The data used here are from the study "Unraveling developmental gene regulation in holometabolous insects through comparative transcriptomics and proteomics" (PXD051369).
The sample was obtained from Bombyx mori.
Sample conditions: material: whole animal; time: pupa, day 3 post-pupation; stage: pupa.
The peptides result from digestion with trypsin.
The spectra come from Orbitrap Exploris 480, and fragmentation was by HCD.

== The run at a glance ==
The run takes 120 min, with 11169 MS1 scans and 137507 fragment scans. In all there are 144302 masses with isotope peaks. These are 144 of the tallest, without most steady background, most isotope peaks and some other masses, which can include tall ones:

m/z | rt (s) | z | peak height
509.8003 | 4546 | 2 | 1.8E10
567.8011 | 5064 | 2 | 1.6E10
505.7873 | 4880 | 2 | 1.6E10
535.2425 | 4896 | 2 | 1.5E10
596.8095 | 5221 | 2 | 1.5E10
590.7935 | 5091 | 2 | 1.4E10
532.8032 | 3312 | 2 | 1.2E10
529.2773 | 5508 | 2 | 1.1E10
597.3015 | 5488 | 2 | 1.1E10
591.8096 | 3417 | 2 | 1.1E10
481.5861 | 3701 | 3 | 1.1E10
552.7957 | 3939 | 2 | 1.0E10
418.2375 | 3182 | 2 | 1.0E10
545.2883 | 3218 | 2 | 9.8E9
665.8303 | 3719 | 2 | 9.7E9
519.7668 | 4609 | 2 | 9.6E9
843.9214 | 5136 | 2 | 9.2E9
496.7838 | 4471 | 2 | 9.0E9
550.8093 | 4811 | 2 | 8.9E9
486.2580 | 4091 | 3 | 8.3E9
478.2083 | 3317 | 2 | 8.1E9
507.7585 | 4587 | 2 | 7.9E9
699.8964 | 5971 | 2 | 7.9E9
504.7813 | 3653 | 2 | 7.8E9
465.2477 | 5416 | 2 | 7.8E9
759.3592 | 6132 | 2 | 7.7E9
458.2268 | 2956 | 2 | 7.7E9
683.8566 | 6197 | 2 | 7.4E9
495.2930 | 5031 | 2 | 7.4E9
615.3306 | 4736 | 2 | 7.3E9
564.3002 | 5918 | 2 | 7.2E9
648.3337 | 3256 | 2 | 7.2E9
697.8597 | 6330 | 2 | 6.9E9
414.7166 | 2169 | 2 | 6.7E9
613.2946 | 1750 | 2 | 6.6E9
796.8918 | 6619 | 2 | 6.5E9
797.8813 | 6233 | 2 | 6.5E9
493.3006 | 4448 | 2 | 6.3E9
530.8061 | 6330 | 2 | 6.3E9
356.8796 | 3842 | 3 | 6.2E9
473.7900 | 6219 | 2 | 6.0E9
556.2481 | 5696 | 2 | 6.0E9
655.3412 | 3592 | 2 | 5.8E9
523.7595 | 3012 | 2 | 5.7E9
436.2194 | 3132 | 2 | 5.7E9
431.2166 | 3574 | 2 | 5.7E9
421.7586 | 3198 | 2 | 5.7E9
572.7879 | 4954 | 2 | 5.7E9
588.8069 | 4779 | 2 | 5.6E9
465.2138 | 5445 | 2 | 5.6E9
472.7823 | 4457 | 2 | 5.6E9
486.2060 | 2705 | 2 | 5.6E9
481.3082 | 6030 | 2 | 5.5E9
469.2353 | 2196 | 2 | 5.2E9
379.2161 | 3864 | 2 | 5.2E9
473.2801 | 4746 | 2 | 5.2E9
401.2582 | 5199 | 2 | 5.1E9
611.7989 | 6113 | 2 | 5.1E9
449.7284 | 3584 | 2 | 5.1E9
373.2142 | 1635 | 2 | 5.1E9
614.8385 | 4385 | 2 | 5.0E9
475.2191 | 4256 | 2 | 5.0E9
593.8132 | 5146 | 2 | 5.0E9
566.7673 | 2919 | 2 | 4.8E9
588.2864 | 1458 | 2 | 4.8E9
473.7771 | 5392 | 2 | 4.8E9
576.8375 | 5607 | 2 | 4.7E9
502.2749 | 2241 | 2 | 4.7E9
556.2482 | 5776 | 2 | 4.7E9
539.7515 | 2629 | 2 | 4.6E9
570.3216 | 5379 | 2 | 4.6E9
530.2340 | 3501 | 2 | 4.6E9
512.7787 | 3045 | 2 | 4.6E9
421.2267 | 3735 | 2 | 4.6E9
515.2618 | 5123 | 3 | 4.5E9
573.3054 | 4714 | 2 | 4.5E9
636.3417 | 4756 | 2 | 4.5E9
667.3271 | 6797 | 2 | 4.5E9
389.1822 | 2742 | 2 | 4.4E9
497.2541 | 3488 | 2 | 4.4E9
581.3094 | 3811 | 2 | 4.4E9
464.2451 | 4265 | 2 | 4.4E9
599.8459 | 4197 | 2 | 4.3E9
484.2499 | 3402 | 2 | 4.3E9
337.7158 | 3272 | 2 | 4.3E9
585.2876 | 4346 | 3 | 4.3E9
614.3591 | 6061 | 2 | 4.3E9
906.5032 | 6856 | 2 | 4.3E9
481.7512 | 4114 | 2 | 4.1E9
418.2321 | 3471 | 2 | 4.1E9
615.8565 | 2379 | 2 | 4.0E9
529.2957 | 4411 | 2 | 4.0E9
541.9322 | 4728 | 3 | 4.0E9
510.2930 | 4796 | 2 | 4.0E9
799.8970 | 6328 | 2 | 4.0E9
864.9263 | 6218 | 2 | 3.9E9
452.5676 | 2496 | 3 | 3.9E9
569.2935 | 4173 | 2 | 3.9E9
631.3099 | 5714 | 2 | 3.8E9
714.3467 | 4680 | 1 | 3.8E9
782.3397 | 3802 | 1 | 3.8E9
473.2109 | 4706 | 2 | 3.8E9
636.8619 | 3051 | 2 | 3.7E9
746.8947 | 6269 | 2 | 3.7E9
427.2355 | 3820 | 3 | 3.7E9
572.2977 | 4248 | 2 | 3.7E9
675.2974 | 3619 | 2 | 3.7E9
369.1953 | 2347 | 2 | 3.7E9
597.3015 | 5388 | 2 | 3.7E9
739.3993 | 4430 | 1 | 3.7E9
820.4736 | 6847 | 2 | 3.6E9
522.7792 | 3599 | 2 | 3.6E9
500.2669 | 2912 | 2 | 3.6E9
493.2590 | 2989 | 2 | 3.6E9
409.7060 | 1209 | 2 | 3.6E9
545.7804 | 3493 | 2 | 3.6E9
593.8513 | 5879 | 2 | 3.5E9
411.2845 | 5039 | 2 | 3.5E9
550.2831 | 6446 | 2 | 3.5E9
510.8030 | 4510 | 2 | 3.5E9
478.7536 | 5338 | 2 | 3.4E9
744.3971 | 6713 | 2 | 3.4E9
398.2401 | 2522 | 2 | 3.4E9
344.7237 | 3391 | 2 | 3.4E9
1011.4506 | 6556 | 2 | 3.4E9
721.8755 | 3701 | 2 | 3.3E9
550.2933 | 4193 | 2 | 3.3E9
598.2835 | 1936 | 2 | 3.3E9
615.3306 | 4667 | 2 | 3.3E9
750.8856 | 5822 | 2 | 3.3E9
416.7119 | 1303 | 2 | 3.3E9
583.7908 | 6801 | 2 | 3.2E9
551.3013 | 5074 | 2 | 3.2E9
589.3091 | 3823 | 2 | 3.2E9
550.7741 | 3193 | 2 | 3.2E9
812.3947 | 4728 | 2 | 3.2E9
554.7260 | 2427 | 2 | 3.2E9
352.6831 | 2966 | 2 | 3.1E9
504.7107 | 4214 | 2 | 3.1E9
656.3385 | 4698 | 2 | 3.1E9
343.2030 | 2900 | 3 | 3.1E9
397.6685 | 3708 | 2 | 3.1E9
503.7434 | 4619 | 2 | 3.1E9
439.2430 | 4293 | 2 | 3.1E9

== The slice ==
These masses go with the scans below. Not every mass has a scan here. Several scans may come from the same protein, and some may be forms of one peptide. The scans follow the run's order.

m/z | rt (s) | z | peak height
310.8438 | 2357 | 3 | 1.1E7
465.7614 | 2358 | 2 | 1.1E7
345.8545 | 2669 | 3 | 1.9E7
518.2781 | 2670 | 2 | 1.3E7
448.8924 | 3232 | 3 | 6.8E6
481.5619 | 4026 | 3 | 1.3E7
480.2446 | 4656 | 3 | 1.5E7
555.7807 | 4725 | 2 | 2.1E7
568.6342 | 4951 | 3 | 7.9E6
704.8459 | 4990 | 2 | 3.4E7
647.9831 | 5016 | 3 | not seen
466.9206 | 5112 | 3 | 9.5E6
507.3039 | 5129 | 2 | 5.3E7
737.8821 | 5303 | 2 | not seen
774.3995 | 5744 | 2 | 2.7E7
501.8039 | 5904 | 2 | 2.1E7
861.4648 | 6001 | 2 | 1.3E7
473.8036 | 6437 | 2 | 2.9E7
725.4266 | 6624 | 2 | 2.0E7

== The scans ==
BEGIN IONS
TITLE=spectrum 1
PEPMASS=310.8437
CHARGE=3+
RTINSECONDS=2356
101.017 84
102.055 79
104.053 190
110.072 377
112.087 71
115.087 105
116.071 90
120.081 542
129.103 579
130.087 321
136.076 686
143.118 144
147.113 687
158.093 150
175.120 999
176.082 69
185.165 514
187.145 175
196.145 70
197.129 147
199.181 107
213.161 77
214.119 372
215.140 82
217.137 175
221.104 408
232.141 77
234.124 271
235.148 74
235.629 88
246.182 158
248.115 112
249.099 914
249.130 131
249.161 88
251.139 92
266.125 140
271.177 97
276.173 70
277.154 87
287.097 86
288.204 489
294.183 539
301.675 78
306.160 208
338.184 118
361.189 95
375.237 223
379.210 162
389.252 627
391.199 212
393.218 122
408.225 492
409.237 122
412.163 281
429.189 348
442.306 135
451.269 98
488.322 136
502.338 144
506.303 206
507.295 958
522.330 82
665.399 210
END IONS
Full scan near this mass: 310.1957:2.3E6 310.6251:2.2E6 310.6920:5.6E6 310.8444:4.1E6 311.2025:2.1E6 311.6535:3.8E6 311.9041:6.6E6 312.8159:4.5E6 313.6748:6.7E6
Matches:
1) QHYITIR (high)
Assignments: 175.120 is y1 | 288.204 is y2 | 389.252 is y3 | 502.338 is y4 | 665.399 is y5 | 266.125 is b2 | 429.189 is b3 | 158.093 is y1-NH3 | 271.177 is y2-NH3 | 393.218 is y6-NH3^2+ | 248.115 is b2-H2O | 249.099 is b2-NH3 | 412.163 is b3-NH3 | 110.072 is immonium H | 112.087 is immonium R-NH3 | 136.076 is immonium Y

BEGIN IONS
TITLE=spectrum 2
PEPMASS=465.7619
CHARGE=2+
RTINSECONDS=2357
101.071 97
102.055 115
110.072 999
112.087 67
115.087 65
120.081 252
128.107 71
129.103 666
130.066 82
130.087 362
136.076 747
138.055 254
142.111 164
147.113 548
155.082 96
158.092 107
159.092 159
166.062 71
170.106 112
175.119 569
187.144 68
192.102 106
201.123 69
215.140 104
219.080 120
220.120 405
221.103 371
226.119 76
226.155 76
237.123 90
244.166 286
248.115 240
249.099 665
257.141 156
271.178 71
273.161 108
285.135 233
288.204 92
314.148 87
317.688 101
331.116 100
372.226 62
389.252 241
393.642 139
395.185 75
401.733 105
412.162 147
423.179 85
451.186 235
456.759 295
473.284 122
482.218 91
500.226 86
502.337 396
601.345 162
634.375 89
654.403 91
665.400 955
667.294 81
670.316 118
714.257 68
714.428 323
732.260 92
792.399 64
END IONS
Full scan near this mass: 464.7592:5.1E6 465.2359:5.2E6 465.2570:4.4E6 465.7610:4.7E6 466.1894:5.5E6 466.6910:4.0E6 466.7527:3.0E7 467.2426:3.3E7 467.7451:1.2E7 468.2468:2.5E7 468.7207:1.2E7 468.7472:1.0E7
The same neutral mass as scan 1, at another charge and at about the same time. Shared peaks include that scan's y1, y2, y3, y4 and y5.
Matches:
1) QHYITIR (high)
Assignments: 175.119 is y1 | 288.204 is y2 | 389.252 is y3 | 502.337 is y4 | 665.400 is y5 | 401.733 is y6^2+ | 158.092 is y1-NH3 | 271.178 is y2-NH3 | 372.226 is y3-NH3 | 248.115 is b2-H2O | 249.099 is b2-NH3 | 412.162 is b3-NH3 | 101.071 is a1 | 456.759 is p-H2O^2+ | 187.144 is internal IT-CO | 215.140 is internal IT | 110.072 is immonium H | 112.087 is immonium R-NH3 | 136.076 is immonium Y

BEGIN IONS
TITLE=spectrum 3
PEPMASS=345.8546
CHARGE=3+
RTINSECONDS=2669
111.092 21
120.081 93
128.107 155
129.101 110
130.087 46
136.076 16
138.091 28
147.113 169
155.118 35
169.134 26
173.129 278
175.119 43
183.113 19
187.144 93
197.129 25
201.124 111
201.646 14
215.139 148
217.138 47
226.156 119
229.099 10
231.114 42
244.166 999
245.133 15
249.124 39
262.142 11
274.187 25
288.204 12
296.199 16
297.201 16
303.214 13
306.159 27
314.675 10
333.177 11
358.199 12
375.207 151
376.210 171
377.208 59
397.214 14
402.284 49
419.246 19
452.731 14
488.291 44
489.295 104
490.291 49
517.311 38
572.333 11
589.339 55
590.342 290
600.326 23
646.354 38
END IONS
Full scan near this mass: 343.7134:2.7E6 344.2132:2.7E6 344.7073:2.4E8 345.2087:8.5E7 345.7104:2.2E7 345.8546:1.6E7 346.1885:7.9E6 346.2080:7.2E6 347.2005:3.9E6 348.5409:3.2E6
Matches:
1) IEFEDVRK (high)
Assignments: 147.113 is y1 | 303.214 is y2 | 402.284 is y3 | 201.646 is y3^2+ | 517.311 is y4 | 646.354 is y5 | 397.214 is y6^2+ | 129.101 is y1-H2O | 130.087 is y1-NH3 | 314.675 is y5-H2O^2+ | 452.731 is y7-H2O^2+ | 215.139 is a2 | 120.081 is immonium F

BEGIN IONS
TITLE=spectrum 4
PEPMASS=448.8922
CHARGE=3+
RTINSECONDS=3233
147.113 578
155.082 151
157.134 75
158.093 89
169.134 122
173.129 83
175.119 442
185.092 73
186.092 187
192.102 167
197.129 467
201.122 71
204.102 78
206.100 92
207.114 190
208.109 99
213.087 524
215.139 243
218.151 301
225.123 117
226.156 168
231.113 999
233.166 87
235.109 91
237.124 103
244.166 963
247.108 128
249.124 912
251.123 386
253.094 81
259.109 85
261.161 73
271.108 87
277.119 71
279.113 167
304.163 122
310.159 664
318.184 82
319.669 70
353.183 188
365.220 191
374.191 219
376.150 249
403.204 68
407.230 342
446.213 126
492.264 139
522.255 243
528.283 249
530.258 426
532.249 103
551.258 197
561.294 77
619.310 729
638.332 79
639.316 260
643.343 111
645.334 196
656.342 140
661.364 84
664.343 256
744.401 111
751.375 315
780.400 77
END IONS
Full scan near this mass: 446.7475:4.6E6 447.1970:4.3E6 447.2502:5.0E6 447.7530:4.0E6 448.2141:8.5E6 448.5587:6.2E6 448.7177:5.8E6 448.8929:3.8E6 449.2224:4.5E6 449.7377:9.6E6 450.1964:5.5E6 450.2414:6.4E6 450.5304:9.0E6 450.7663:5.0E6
Matches:
1) YTALDHIPEER selected as M+1 (fairly high)
Assignments: 175.119 is y1 | 304.163 is y2 | 530.258 is y4 | 643.343 is y5 | 780.400 is y6 | 158.093 is y1-NH3 | 247.108 is b2-H2O | 237.124 is a2

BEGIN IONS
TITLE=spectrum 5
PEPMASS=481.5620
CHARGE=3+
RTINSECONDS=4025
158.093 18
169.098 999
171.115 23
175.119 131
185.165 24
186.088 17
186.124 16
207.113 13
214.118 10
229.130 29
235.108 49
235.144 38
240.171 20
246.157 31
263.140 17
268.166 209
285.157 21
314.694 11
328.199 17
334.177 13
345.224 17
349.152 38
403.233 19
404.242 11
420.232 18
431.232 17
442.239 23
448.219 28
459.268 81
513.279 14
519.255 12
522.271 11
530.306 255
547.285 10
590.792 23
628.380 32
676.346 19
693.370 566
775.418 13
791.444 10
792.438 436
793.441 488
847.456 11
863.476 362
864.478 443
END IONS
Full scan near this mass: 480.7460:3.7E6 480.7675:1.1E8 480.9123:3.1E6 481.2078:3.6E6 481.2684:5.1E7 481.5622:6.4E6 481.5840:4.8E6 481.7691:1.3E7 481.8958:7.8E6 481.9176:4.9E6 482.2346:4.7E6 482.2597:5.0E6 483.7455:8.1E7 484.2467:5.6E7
Matches:
1) DFFREPESPYR (fairly high)
Assignments: 175.119 is y1 | 522.271 is y4 | 590.792 is y9^2+ | 158.093 is y1-NH3 | 235.108 is a2

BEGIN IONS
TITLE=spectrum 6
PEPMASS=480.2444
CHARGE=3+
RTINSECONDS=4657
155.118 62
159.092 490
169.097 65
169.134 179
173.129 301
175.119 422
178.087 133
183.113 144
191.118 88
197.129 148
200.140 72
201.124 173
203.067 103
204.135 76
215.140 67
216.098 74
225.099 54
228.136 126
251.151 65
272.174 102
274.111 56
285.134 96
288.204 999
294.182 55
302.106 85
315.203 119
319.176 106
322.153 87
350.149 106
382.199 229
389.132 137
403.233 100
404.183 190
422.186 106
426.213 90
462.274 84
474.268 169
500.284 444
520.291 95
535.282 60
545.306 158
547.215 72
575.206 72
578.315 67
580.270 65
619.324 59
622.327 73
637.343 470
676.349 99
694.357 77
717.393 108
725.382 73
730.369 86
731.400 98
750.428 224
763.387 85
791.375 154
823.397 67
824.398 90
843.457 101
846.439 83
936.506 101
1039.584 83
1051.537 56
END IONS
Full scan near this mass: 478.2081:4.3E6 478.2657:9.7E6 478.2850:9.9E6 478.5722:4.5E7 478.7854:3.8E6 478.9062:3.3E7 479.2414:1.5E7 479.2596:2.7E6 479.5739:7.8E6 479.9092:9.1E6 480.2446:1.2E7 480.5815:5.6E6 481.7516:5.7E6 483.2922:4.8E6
Matches:
1) HFHLLDMAAVER (fairly high)
Assignments: 175.119 is y1 | 403.233 is y3 | 474.268 is y4 | 545.306 is y5 | 676.349 is y6 | 791.375 is y7 | 285.134 is b2 | 422.186 is b3 | 535.282 is b4 | 763.387 is b6 | 382.199 is b6^2+ | 404.183 is b3-H2O
Likely co-fragmented peptide: LNTAPVIMHFPAK/3 at m/z 480.27, with 228.136 is b2 | 315.203 is y3 | 462.274 is y4 | 730.369 is y6 | 843.457 is y7 | 1039.584 is y9

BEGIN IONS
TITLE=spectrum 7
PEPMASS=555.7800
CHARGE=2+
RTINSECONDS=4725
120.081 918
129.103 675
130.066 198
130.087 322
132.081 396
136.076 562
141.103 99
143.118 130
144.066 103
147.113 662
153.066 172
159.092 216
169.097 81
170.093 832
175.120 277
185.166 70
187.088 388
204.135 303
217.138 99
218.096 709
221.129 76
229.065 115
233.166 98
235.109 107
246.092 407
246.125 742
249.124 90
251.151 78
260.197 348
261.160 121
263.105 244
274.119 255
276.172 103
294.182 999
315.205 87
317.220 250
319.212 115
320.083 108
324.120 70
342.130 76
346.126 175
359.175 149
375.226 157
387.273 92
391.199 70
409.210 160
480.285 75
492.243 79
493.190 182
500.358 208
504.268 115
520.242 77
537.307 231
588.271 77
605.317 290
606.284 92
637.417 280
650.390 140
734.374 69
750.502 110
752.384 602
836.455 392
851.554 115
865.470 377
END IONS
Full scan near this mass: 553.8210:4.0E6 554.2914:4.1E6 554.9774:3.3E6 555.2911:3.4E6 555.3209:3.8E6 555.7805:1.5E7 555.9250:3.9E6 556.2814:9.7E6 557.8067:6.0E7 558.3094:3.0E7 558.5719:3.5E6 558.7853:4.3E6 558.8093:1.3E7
Matches:
1) NMIFTEDLK (high)
Assignments: 147.113 is y1 | 260.197 is y2 | 375.226 is y3 | 504.268 is y4 | 605.317 is y5 | 752.384 is y6 | 865.470 is y7 | 246.092 is b2 | 359.175 is b3 | 129.103 is y1-H2O | 130.087 is y1-NH3 | 734.374 is y6-H2O | 229.065 is b2-NH3 | 218.096 is a2 | 346.126 is internal TED | 120.081 is immonium F

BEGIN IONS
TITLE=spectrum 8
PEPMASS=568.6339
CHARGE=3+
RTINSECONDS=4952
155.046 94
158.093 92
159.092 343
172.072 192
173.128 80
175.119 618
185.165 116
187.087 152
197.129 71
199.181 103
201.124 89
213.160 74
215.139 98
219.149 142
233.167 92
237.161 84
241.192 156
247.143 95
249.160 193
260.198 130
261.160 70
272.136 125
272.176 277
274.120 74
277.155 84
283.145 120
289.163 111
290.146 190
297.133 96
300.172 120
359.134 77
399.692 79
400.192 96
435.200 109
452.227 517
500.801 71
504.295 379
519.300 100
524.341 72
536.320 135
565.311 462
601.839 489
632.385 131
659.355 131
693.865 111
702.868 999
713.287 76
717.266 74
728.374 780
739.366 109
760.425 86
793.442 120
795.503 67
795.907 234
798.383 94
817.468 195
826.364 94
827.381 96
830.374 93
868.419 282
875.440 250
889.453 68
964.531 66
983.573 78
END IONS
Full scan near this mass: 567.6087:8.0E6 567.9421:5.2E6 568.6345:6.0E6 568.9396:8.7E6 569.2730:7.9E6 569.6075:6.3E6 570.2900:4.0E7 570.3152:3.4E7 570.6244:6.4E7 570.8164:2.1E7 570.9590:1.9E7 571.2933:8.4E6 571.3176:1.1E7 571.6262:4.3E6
Matches:
1) LWSDMASTGTLPLRR (high)
Assignments: 175.119 is y1 | 500.801 is y9^2+ | 536.320 is y10^2+ | 601.839 is y11^2+ | 659.355 is y12^2+ | 702.868 is y13^2+ | 795.907 is y14^2+ | 300.172 is b2 | 158.093 is y1-NH3 | 983.573 is y9-NH3 | 693.865 is y13-H2O^2+ | 272.176 is a2 | 159.092 is immonium W

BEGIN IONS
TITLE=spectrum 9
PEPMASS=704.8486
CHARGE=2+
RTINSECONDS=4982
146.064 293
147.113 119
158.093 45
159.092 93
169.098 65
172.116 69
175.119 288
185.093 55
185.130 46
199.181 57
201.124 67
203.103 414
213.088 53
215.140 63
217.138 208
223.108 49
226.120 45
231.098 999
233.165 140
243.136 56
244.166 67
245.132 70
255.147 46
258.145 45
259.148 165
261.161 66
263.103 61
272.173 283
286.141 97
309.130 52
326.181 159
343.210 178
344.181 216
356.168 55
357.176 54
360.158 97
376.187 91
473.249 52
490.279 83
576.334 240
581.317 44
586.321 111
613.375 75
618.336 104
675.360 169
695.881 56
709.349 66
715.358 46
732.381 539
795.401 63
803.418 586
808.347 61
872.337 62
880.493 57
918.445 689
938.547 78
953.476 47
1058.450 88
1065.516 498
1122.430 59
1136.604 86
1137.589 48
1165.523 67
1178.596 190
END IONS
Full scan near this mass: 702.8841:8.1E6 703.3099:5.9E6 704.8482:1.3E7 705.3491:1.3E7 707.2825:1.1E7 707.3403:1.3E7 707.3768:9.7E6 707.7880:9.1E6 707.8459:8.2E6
Matches:
1) TELFDAGGGAFPAR (high)
Assignments: 175.119 is y1 | 343.210 is y3 | 490.279 is y4 | 618.336 is y6 | 675.360 is y7 | 732.381 is y8 | 803.418 is y9 | 918.445 is y10 | 1065.516 is y11 | 1178.596 is y12 | 231.098 is b2 | 344.181 is b3 | 158.093 is y1-NH3 | 326.181 is y3-NH3 | 715.358 is y8-NH3 | 213.088 is b2-H2O | 203.103 is a2 | 169.098 is internal PA | 215.140 is internal EL-CO | 233.165 is internal LF-CO | 243.136 is internal EL | 261.161 is internal LF | 263.103 is internal FD | 376.187 is internal LFD

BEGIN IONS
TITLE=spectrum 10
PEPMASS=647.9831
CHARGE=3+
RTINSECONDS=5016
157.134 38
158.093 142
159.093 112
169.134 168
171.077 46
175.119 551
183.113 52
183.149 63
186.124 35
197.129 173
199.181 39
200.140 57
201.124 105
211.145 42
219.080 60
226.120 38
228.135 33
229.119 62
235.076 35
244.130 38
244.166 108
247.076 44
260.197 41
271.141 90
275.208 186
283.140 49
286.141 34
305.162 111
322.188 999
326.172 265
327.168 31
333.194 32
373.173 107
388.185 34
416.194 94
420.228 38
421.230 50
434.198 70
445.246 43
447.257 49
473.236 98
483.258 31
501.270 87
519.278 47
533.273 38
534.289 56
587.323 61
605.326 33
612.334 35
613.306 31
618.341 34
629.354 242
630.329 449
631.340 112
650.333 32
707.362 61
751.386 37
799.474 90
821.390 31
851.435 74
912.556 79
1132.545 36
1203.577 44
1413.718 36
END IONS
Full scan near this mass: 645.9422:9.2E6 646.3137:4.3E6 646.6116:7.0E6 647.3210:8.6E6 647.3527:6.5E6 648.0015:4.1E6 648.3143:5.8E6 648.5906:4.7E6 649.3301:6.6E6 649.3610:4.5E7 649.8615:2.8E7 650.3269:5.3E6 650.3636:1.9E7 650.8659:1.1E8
Matches:
1) LDGAGDPLAEEHQYWLK (fairly high)
Assignments: 260.197 is y2 | 1132.545 is y8 | 1203.577 is y9 | 1413.718 is y11 | 707.362 is y11^2+ | 229.119 is b2 | 286.141 is b3 | 201.124 is a2 | 159.093 is immonium W

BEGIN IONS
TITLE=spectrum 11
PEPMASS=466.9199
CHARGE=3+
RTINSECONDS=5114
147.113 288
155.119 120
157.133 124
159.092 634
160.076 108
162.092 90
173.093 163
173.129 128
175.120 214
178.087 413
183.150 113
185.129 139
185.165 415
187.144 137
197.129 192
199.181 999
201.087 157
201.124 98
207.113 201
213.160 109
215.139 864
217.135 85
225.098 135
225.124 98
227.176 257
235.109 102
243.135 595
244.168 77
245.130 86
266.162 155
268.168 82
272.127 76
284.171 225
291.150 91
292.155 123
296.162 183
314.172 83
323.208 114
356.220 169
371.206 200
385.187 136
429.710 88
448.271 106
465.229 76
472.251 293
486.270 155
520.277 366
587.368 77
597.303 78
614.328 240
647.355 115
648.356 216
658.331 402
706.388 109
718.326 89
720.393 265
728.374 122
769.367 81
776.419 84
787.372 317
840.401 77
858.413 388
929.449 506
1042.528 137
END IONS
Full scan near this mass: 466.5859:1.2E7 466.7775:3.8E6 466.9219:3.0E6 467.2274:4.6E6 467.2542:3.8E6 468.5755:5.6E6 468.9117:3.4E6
Matches:
1) LLELAAEWTSHK selected as M+1 (high)
Assignments: 147.113 is y1 | 284.171 is y2 | 371.206 is y3 | 472.251 is y4 | 658.331 is y5 | 787.372 is y6 | 858.413 is y7 | 429.710 is y7^2+ | 929.449 is y8 | 465.229 is y8^2+ | 1042.528 is y9 | 227.176 is b2 | 356.220 is b3 | 266.162 is y2-H2O | 769.367 is y6-H2O | 385.187 is y6-H2O^2+ | 840.401 is y7-H2O | 199.181 is a2 | 157.133 is internal LA-CO | 173.093 is internal AE-CO | 185.129 is internal LA | 201.087 is internal AE | 215.139 is internal LE-CO | 225.098 is internal SH | 225.124 is internal LE-H2O | 243.135 is internal LE | 272.127 is internal AAE | 296.162 is internal ELA-H2O | 314.172 is internal ELA | 159.092 is immonium W

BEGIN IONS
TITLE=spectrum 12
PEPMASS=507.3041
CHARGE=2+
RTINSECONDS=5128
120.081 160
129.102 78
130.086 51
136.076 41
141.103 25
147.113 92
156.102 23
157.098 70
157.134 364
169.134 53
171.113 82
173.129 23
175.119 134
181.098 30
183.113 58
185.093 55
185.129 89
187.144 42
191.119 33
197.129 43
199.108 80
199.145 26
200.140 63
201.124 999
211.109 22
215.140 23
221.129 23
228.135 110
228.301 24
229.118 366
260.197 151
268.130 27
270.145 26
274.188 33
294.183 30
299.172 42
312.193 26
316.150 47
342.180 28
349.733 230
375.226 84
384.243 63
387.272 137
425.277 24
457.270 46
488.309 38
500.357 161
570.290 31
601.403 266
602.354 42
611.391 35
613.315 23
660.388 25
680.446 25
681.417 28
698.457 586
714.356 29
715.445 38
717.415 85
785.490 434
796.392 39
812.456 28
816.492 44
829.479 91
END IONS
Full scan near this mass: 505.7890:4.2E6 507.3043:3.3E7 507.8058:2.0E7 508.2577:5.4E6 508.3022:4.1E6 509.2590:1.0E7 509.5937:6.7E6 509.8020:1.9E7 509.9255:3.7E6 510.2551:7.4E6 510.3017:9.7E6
Matches:
1) DLSPTILVR (high)
Assignments: 175.119 is y1 | 274.188 is y2 | 387.272 is y3 | 500.357 is y4 | 601.403 is y5 | 698.457 is y6 | 349.733 is y6^2+ | 785.490 is y7 | 229.118 is b2 | 316.150 is b3 | 680.446 is y6-H2O | 384.243 is y7-H2O^2+ | 211.109 is b2-H2O | 201.124 is a2 | 157.098 is internal SP-CO | 171.113 is internal PT-CO | 181.098 is internal PT-H2O | 185.093 is internal SP | 187.144 is internal TI-CO | 197.129 is internal TI-H2O | 199.108 is internal PT | 215.140 is internal TI | 294.183 is internal PTI-H2O | 312.193 is internal PTI | 425.277 is internal PTIL

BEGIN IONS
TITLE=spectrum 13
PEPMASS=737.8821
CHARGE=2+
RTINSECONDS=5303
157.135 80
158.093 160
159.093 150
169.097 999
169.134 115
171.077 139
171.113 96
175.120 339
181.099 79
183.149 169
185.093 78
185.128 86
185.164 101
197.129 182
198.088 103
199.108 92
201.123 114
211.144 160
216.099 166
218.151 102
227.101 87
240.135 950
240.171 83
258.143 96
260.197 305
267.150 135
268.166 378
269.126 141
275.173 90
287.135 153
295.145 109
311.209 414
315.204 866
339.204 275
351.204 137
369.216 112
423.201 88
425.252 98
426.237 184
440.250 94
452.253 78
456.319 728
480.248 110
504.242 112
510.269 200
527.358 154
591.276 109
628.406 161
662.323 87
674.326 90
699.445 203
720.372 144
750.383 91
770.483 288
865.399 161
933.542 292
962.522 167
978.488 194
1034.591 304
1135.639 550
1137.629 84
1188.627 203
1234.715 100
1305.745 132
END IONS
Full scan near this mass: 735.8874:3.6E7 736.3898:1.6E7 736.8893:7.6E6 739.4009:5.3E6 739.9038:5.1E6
Matches:
1) QSAPLIDFVNDQK (fairly high)
Assignments: 275.173 is y2 | 504.242 is y4 | 750.383 is y6 | 865.399 is y7 | 978.488 is y8 | 1188.627 is y10 | 216.099 is b2 | 287.135 is b3 | 258.143 is y2-NH3 | 198.088 is b2-H2O | 269.126 is b3-H2O | 480.248 is b5-NH3

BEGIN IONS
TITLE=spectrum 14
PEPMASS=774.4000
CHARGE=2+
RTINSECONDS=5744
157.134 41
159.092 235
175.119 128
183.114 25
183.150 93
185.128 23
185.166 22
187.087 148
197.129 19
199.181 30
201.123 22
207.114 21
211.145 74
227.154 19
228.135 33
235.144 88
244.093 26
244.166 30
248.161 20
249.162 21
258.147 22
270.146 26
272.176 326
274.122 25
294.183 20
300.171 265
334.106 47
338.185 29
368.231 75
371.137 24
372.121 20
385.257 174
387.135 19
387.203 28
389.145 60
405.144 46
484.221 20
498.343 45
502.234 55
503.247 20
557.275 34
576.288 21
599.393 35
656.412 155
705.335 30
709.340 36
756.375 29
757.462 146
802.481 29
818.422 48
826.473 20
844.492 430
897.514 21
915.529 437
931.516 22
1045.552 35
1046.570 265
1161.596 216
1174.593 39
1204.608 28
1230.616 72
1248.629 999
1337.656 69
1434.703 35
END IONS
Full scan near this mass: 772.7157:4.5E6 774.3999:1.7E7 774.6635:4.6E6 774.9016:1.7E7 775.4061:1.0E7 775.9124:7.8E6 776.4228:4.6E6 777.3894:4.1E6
Matches:
1) LWSDMASTGTLPLR (high)
Assignments: 175.119 is y1 | 385.257 is y3 | 498.343 is y4 | 599.393 is y5 | 656.412 is y6 | 757.462 is y7 | 844.492 is y8 | 915.529 is y9 | 1046.570 is y10 | 1161.596 is y11 | 1248.629 is y12 | 1434.703 is y13 | 300.171 is b2 | 387.203 is b3 | 502.234 is b4 | 368.231 is y3-NH3 | 826.473 is y8-H2O | 897.514 is y9-H2O | 1230.616 is y12-H2O | 709.340 is y13-NH3^2+ | 484.221 is b4-H2O | 272.176 is a2 | 183.150 is internal LP-CO | 211.145 is internal LP | 274.122 is internal WS | 334.106 is internal SDM | 371.137 is internal WSD-H2O | 389.145 is internal WSD | 405.144 is internal SDMA | 159.092 is immonium W

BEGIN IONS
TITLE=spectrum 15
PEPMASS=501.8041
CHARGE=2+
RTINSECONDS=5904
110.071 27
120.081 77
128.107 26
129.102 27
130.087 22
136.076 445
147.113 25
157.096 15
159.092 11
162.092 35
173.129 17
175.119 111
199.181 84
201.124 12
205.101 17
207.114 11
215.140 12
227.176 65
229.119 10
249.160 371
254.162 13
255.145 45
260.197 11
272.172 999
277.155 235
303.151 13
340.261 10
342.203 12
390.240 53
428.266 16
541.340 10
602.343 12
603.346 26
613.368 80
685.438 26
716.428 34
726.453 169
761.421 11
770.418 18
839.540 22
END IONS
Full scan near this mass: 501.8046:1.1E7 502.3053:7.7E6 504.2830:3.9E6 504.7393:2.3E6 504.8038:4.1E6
Matches:
1) YLLLLDPR (fairly high)
Assignments: 175.119 is y1 | 272.172 is y2 | 613.368 is y5 | 726.453 is y6 | 839.540 is y7 | 277.155 is b2 | 390.240 is b3 | 254.162 is y2-H2O | 255.145 is y2-NH3 | 249.160 is a2 | 199.181 is internal LL-CO | 201.124 is internal LD-CO | 227.176 is internal LL | 229.119 is internal LD | 340.261 is internal LLL | 342.203 is internal LLD | 136.076 is immonium Y

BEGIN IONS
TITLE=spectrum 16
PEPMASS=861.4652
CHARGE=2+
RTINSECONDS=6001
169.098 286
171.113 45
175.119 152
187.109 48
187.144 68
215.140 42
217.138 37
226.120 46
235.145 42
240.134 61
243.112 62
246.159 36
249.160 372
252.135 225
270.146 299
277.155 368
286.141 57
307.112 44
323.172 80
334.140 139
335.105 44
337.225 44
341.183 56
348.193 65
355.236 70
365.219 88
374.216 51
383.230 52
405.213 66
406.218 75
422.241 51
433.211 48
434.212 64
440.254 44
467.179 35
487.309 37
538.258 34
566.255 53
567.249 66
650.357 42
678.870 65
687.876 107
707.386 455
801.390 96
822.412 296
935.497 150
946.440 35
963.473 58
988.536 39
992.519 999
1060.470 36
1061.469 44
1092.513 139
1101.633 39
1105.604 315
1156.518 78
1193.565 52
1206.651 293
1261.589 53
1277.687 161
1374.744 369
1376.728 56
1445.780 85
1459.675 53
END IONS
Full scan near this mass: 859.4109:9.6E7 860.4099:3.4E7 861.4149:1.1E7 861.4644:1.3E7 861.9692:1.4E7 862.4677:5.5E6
Matches:
1) LYAPATIGIDGYLQAR (high)
Assignments: 175.119 is y1 | 246.159 is y2 | 374.216 is y3 | 707.386 is y6 | 822.412 is y7 | 935.497 is y8 | 992.519 is y9 | 1105.604 is y10 | 1206.651 is y11 | 1277.687 is y12 | 1374.744 is y13 | 687.876 is y13^2+ | 1445.780 is y14 | 277.155 is b2 | 348.193 is b3 | 678.870 is y13-H2O^2+ | 249.160 is a2 | 169.098 is internal AP | 171.113 is internal IG | 187.144 is internal TI-CO | 215.140 is internal TI | 240.134 is internal APA | 252.135 is internal PAT-H2O | 270.146 is internal PAT | 286.141 is internal GID | 341.183 is internal APAT | 383.230 is internal PATI | 405.213 is internal YLQ | 440.254 is internal PATIG

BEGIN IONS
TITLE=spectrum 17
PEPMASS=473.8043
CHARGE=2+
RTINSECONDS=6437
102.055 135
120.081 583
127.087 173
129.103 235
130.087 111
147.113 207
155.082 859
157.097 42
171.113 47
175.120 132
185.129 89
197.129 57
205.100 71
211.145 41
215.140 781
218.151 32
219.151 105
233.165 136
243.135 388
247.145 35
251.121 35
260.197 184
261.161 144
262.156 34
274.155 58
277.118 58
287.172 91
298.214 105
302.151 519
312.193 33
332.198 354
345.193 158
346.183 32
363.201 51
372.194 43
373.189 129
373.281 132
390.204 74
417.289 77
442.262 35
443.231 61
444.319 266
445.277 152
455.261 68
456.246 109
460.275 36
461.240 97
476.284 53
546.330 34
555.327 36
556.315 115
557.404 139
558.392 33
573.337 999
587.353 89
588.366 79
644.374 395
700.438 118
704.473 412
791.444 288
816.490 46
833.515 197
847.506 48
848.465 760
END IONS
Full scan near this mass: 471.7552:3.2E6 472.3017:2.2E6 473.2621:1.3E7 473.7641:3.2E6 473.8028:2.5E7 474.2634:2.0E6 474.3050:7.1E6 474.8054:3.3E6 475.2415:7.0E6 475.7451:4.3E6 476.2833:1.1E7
Matches:
1) LEFIALLK (high)
Assignments: 147.113 is y1 | 260.197 is y2 | 373.281 is y3 | 444.319 is y4 | 557.404 is y5 | 704.473 is y6 | 833.515 is y7 | 243.135 is b2 | 390.204 is b3 | 129.103 is y1-H2O | 130.087 is y1-NH3 | 816.490 is y7-NH3 | 372.194 is b3-H2O | 556.315 is b5-H2O | 215.140 is a2 | 298.214 is internal IAL | 332.198 is internal FIA | 461.240 is internal EFIA | 102.055 is immonium E | 120.081 is immonium F

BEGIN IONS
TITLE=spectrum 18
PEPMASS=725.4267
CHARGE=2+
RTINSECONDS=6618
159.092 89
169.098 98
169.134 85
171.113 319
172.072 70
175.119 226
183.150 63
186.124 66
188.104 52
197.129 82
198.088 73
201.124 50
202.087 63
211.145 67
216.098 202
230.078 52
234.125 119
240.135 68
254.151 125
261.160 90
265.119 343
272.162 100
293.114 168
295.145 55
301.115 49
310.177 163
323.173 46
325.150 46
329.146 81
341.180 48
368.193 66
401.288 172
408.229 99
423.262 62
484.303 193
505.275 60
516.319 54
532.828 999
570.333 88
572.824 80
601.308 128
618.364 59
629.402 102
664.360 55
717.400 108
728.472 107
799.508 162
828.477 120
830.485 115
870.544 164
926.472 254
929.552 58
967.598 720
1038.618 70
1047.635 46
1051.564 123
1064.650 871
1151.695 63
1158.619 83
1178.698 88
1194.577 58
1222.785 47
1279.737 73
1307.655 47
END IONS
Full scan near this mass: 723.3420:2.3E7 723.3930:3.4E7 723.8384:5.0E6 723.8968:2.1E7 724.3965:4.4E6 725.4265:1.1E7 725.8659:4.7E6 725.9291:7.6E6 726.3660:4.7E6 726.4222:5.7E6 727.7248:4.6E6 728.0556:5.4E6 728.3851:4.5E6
Matches:
1) AVTNPPAAVLDLLR (high)
Assignments: 175.119 is y1 | 401.288 is y3 | 516.319 is y4 | 629.402 is y5 | 728.472 is y6 | 799.508 is y7 | 870.544 is y8 | 967.598 is y9 | 484.303 is y9^2+ | 1064.650 is y10 | 532.828 is y10^2+ | 1178.698 is y11 | 1279.737 is y12 | 171.113 is b2 | 272.162 is b3 | 254.151 is b3-H2O | 368.193 is b4-H2O | 169.098 is internal PA | 188.104 is internal TN-CO | 198.088 is internal TN-H2O | 201.124 is internal VT | 216.098 is internal TN | 240.135 is internal PAA

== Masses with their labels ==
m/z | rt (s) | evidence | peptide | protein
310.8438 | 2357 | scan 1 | QHYITIR | Pentatricopeptide repeat-containing protein 2 (A0A8R2AFI7)
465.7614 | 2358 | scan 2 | QHYITIR | Pentatricopeptide repeat-containing protein 2 (A0A8R2AFI7)
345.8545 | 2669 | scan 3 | IEFEDVRK | Pentatricopeptide repeat-containing protein 2 (A0A8R2AFI7)
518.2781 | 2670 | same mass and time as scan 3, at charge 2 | IEFEDVRK | Pentatricopeptide repeat-containing protein 2 (A0A8R2AFI7)
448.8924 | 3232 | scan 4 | YTALDHIPEER selected as M+1 | Transcription elongation regulator 1 (A0A8R2RAZ1)
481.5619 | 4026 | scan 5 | DFFREPESPYR | Solute carrier family 12 member 9 (A0A8R2GDS2)
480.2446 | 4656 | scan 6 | HFHLLDMAAVER | Solute carrier family 12 member 9 (A0A8R2GDS2)
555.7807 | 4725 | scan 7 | NMIFTEDLK | Pentatricopeptide repeat-containing protein 2 (A0A8R2AFI7)
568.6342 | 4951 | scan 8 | LWSDMASTGTLPLRR | Pentatricopeptide repeat-containing protein 2 (A0A8R2AFI7)
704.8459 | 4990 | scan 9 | TELFDAGGGAFPAR | Solute carrier family 12 member 9 (A0A8R2GDS2)
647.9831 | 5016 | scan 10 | LDGAGDPLAEEHQYWLK | Solute carrier family 12 member 9 (A0A8R2GDS2)
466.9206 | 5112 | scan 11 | LLELAAEWTSHK selected as M+1 | Transcription elongation regulator 1 (A0A8R2RAZ1)
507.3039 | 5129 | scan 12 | DLSPTILVR | Solute carrier family 12 member 9 (A0A8R2GDS2)
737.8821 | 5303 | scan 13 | QSAPLIDFVNDQK | Solute carrier family 12 member 9 (A0A8R2GDS2)
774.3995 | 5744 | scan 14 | LWSDMASTGTLPLR | Pentatricopeptide repeat-containing protein 2 (A0A8R2AFI7)
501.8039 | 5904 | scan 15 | YLLLLDPR | Solute carrier family 12 member 9 (A0A8R2GDS2)
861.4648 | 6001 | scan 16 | LYAPATIGIDGYLQAR | Pentatricopeptide repeat-containing protein 2 (A0A8R2AFI7)
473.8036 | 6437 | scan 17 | LEFIALLK | Transcription elongation regulator 1 (A0A8R2RAZ1)
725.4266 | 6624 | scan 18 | AVTNPPAAVLDLLR | Transcription elongation regulator 1 (A0A8R2RAZ1)

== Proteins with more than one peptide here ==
- Scans 1, 2, 3, 7, 8, 14 and 16: 6 peptides of Pentatricopeptide repeat-containing protein 2 (A0A8R2AFI7). These scans cover residues 34-49, 76-84, 215-229, 256-262 and 321-328 of its 381 residues.
- Scans 4, 11, 17 and 18: 4 peptides of Transcription elongation regulator 1 (A0A8R2RAZ1). These scans cover residues 368-379, 546-559, 772-779 and 1087-1097 of its 1128 residues.
- Scans 5, 6, 9, 10, 12, 13 and 15: 7 peptides of Solute carrier family 12 member 9 (A0A8R2GDS2). These scans cover residues 536-543, 563-575, 590-606, 658-682, 713-724 and 892-900 of its 910 residues.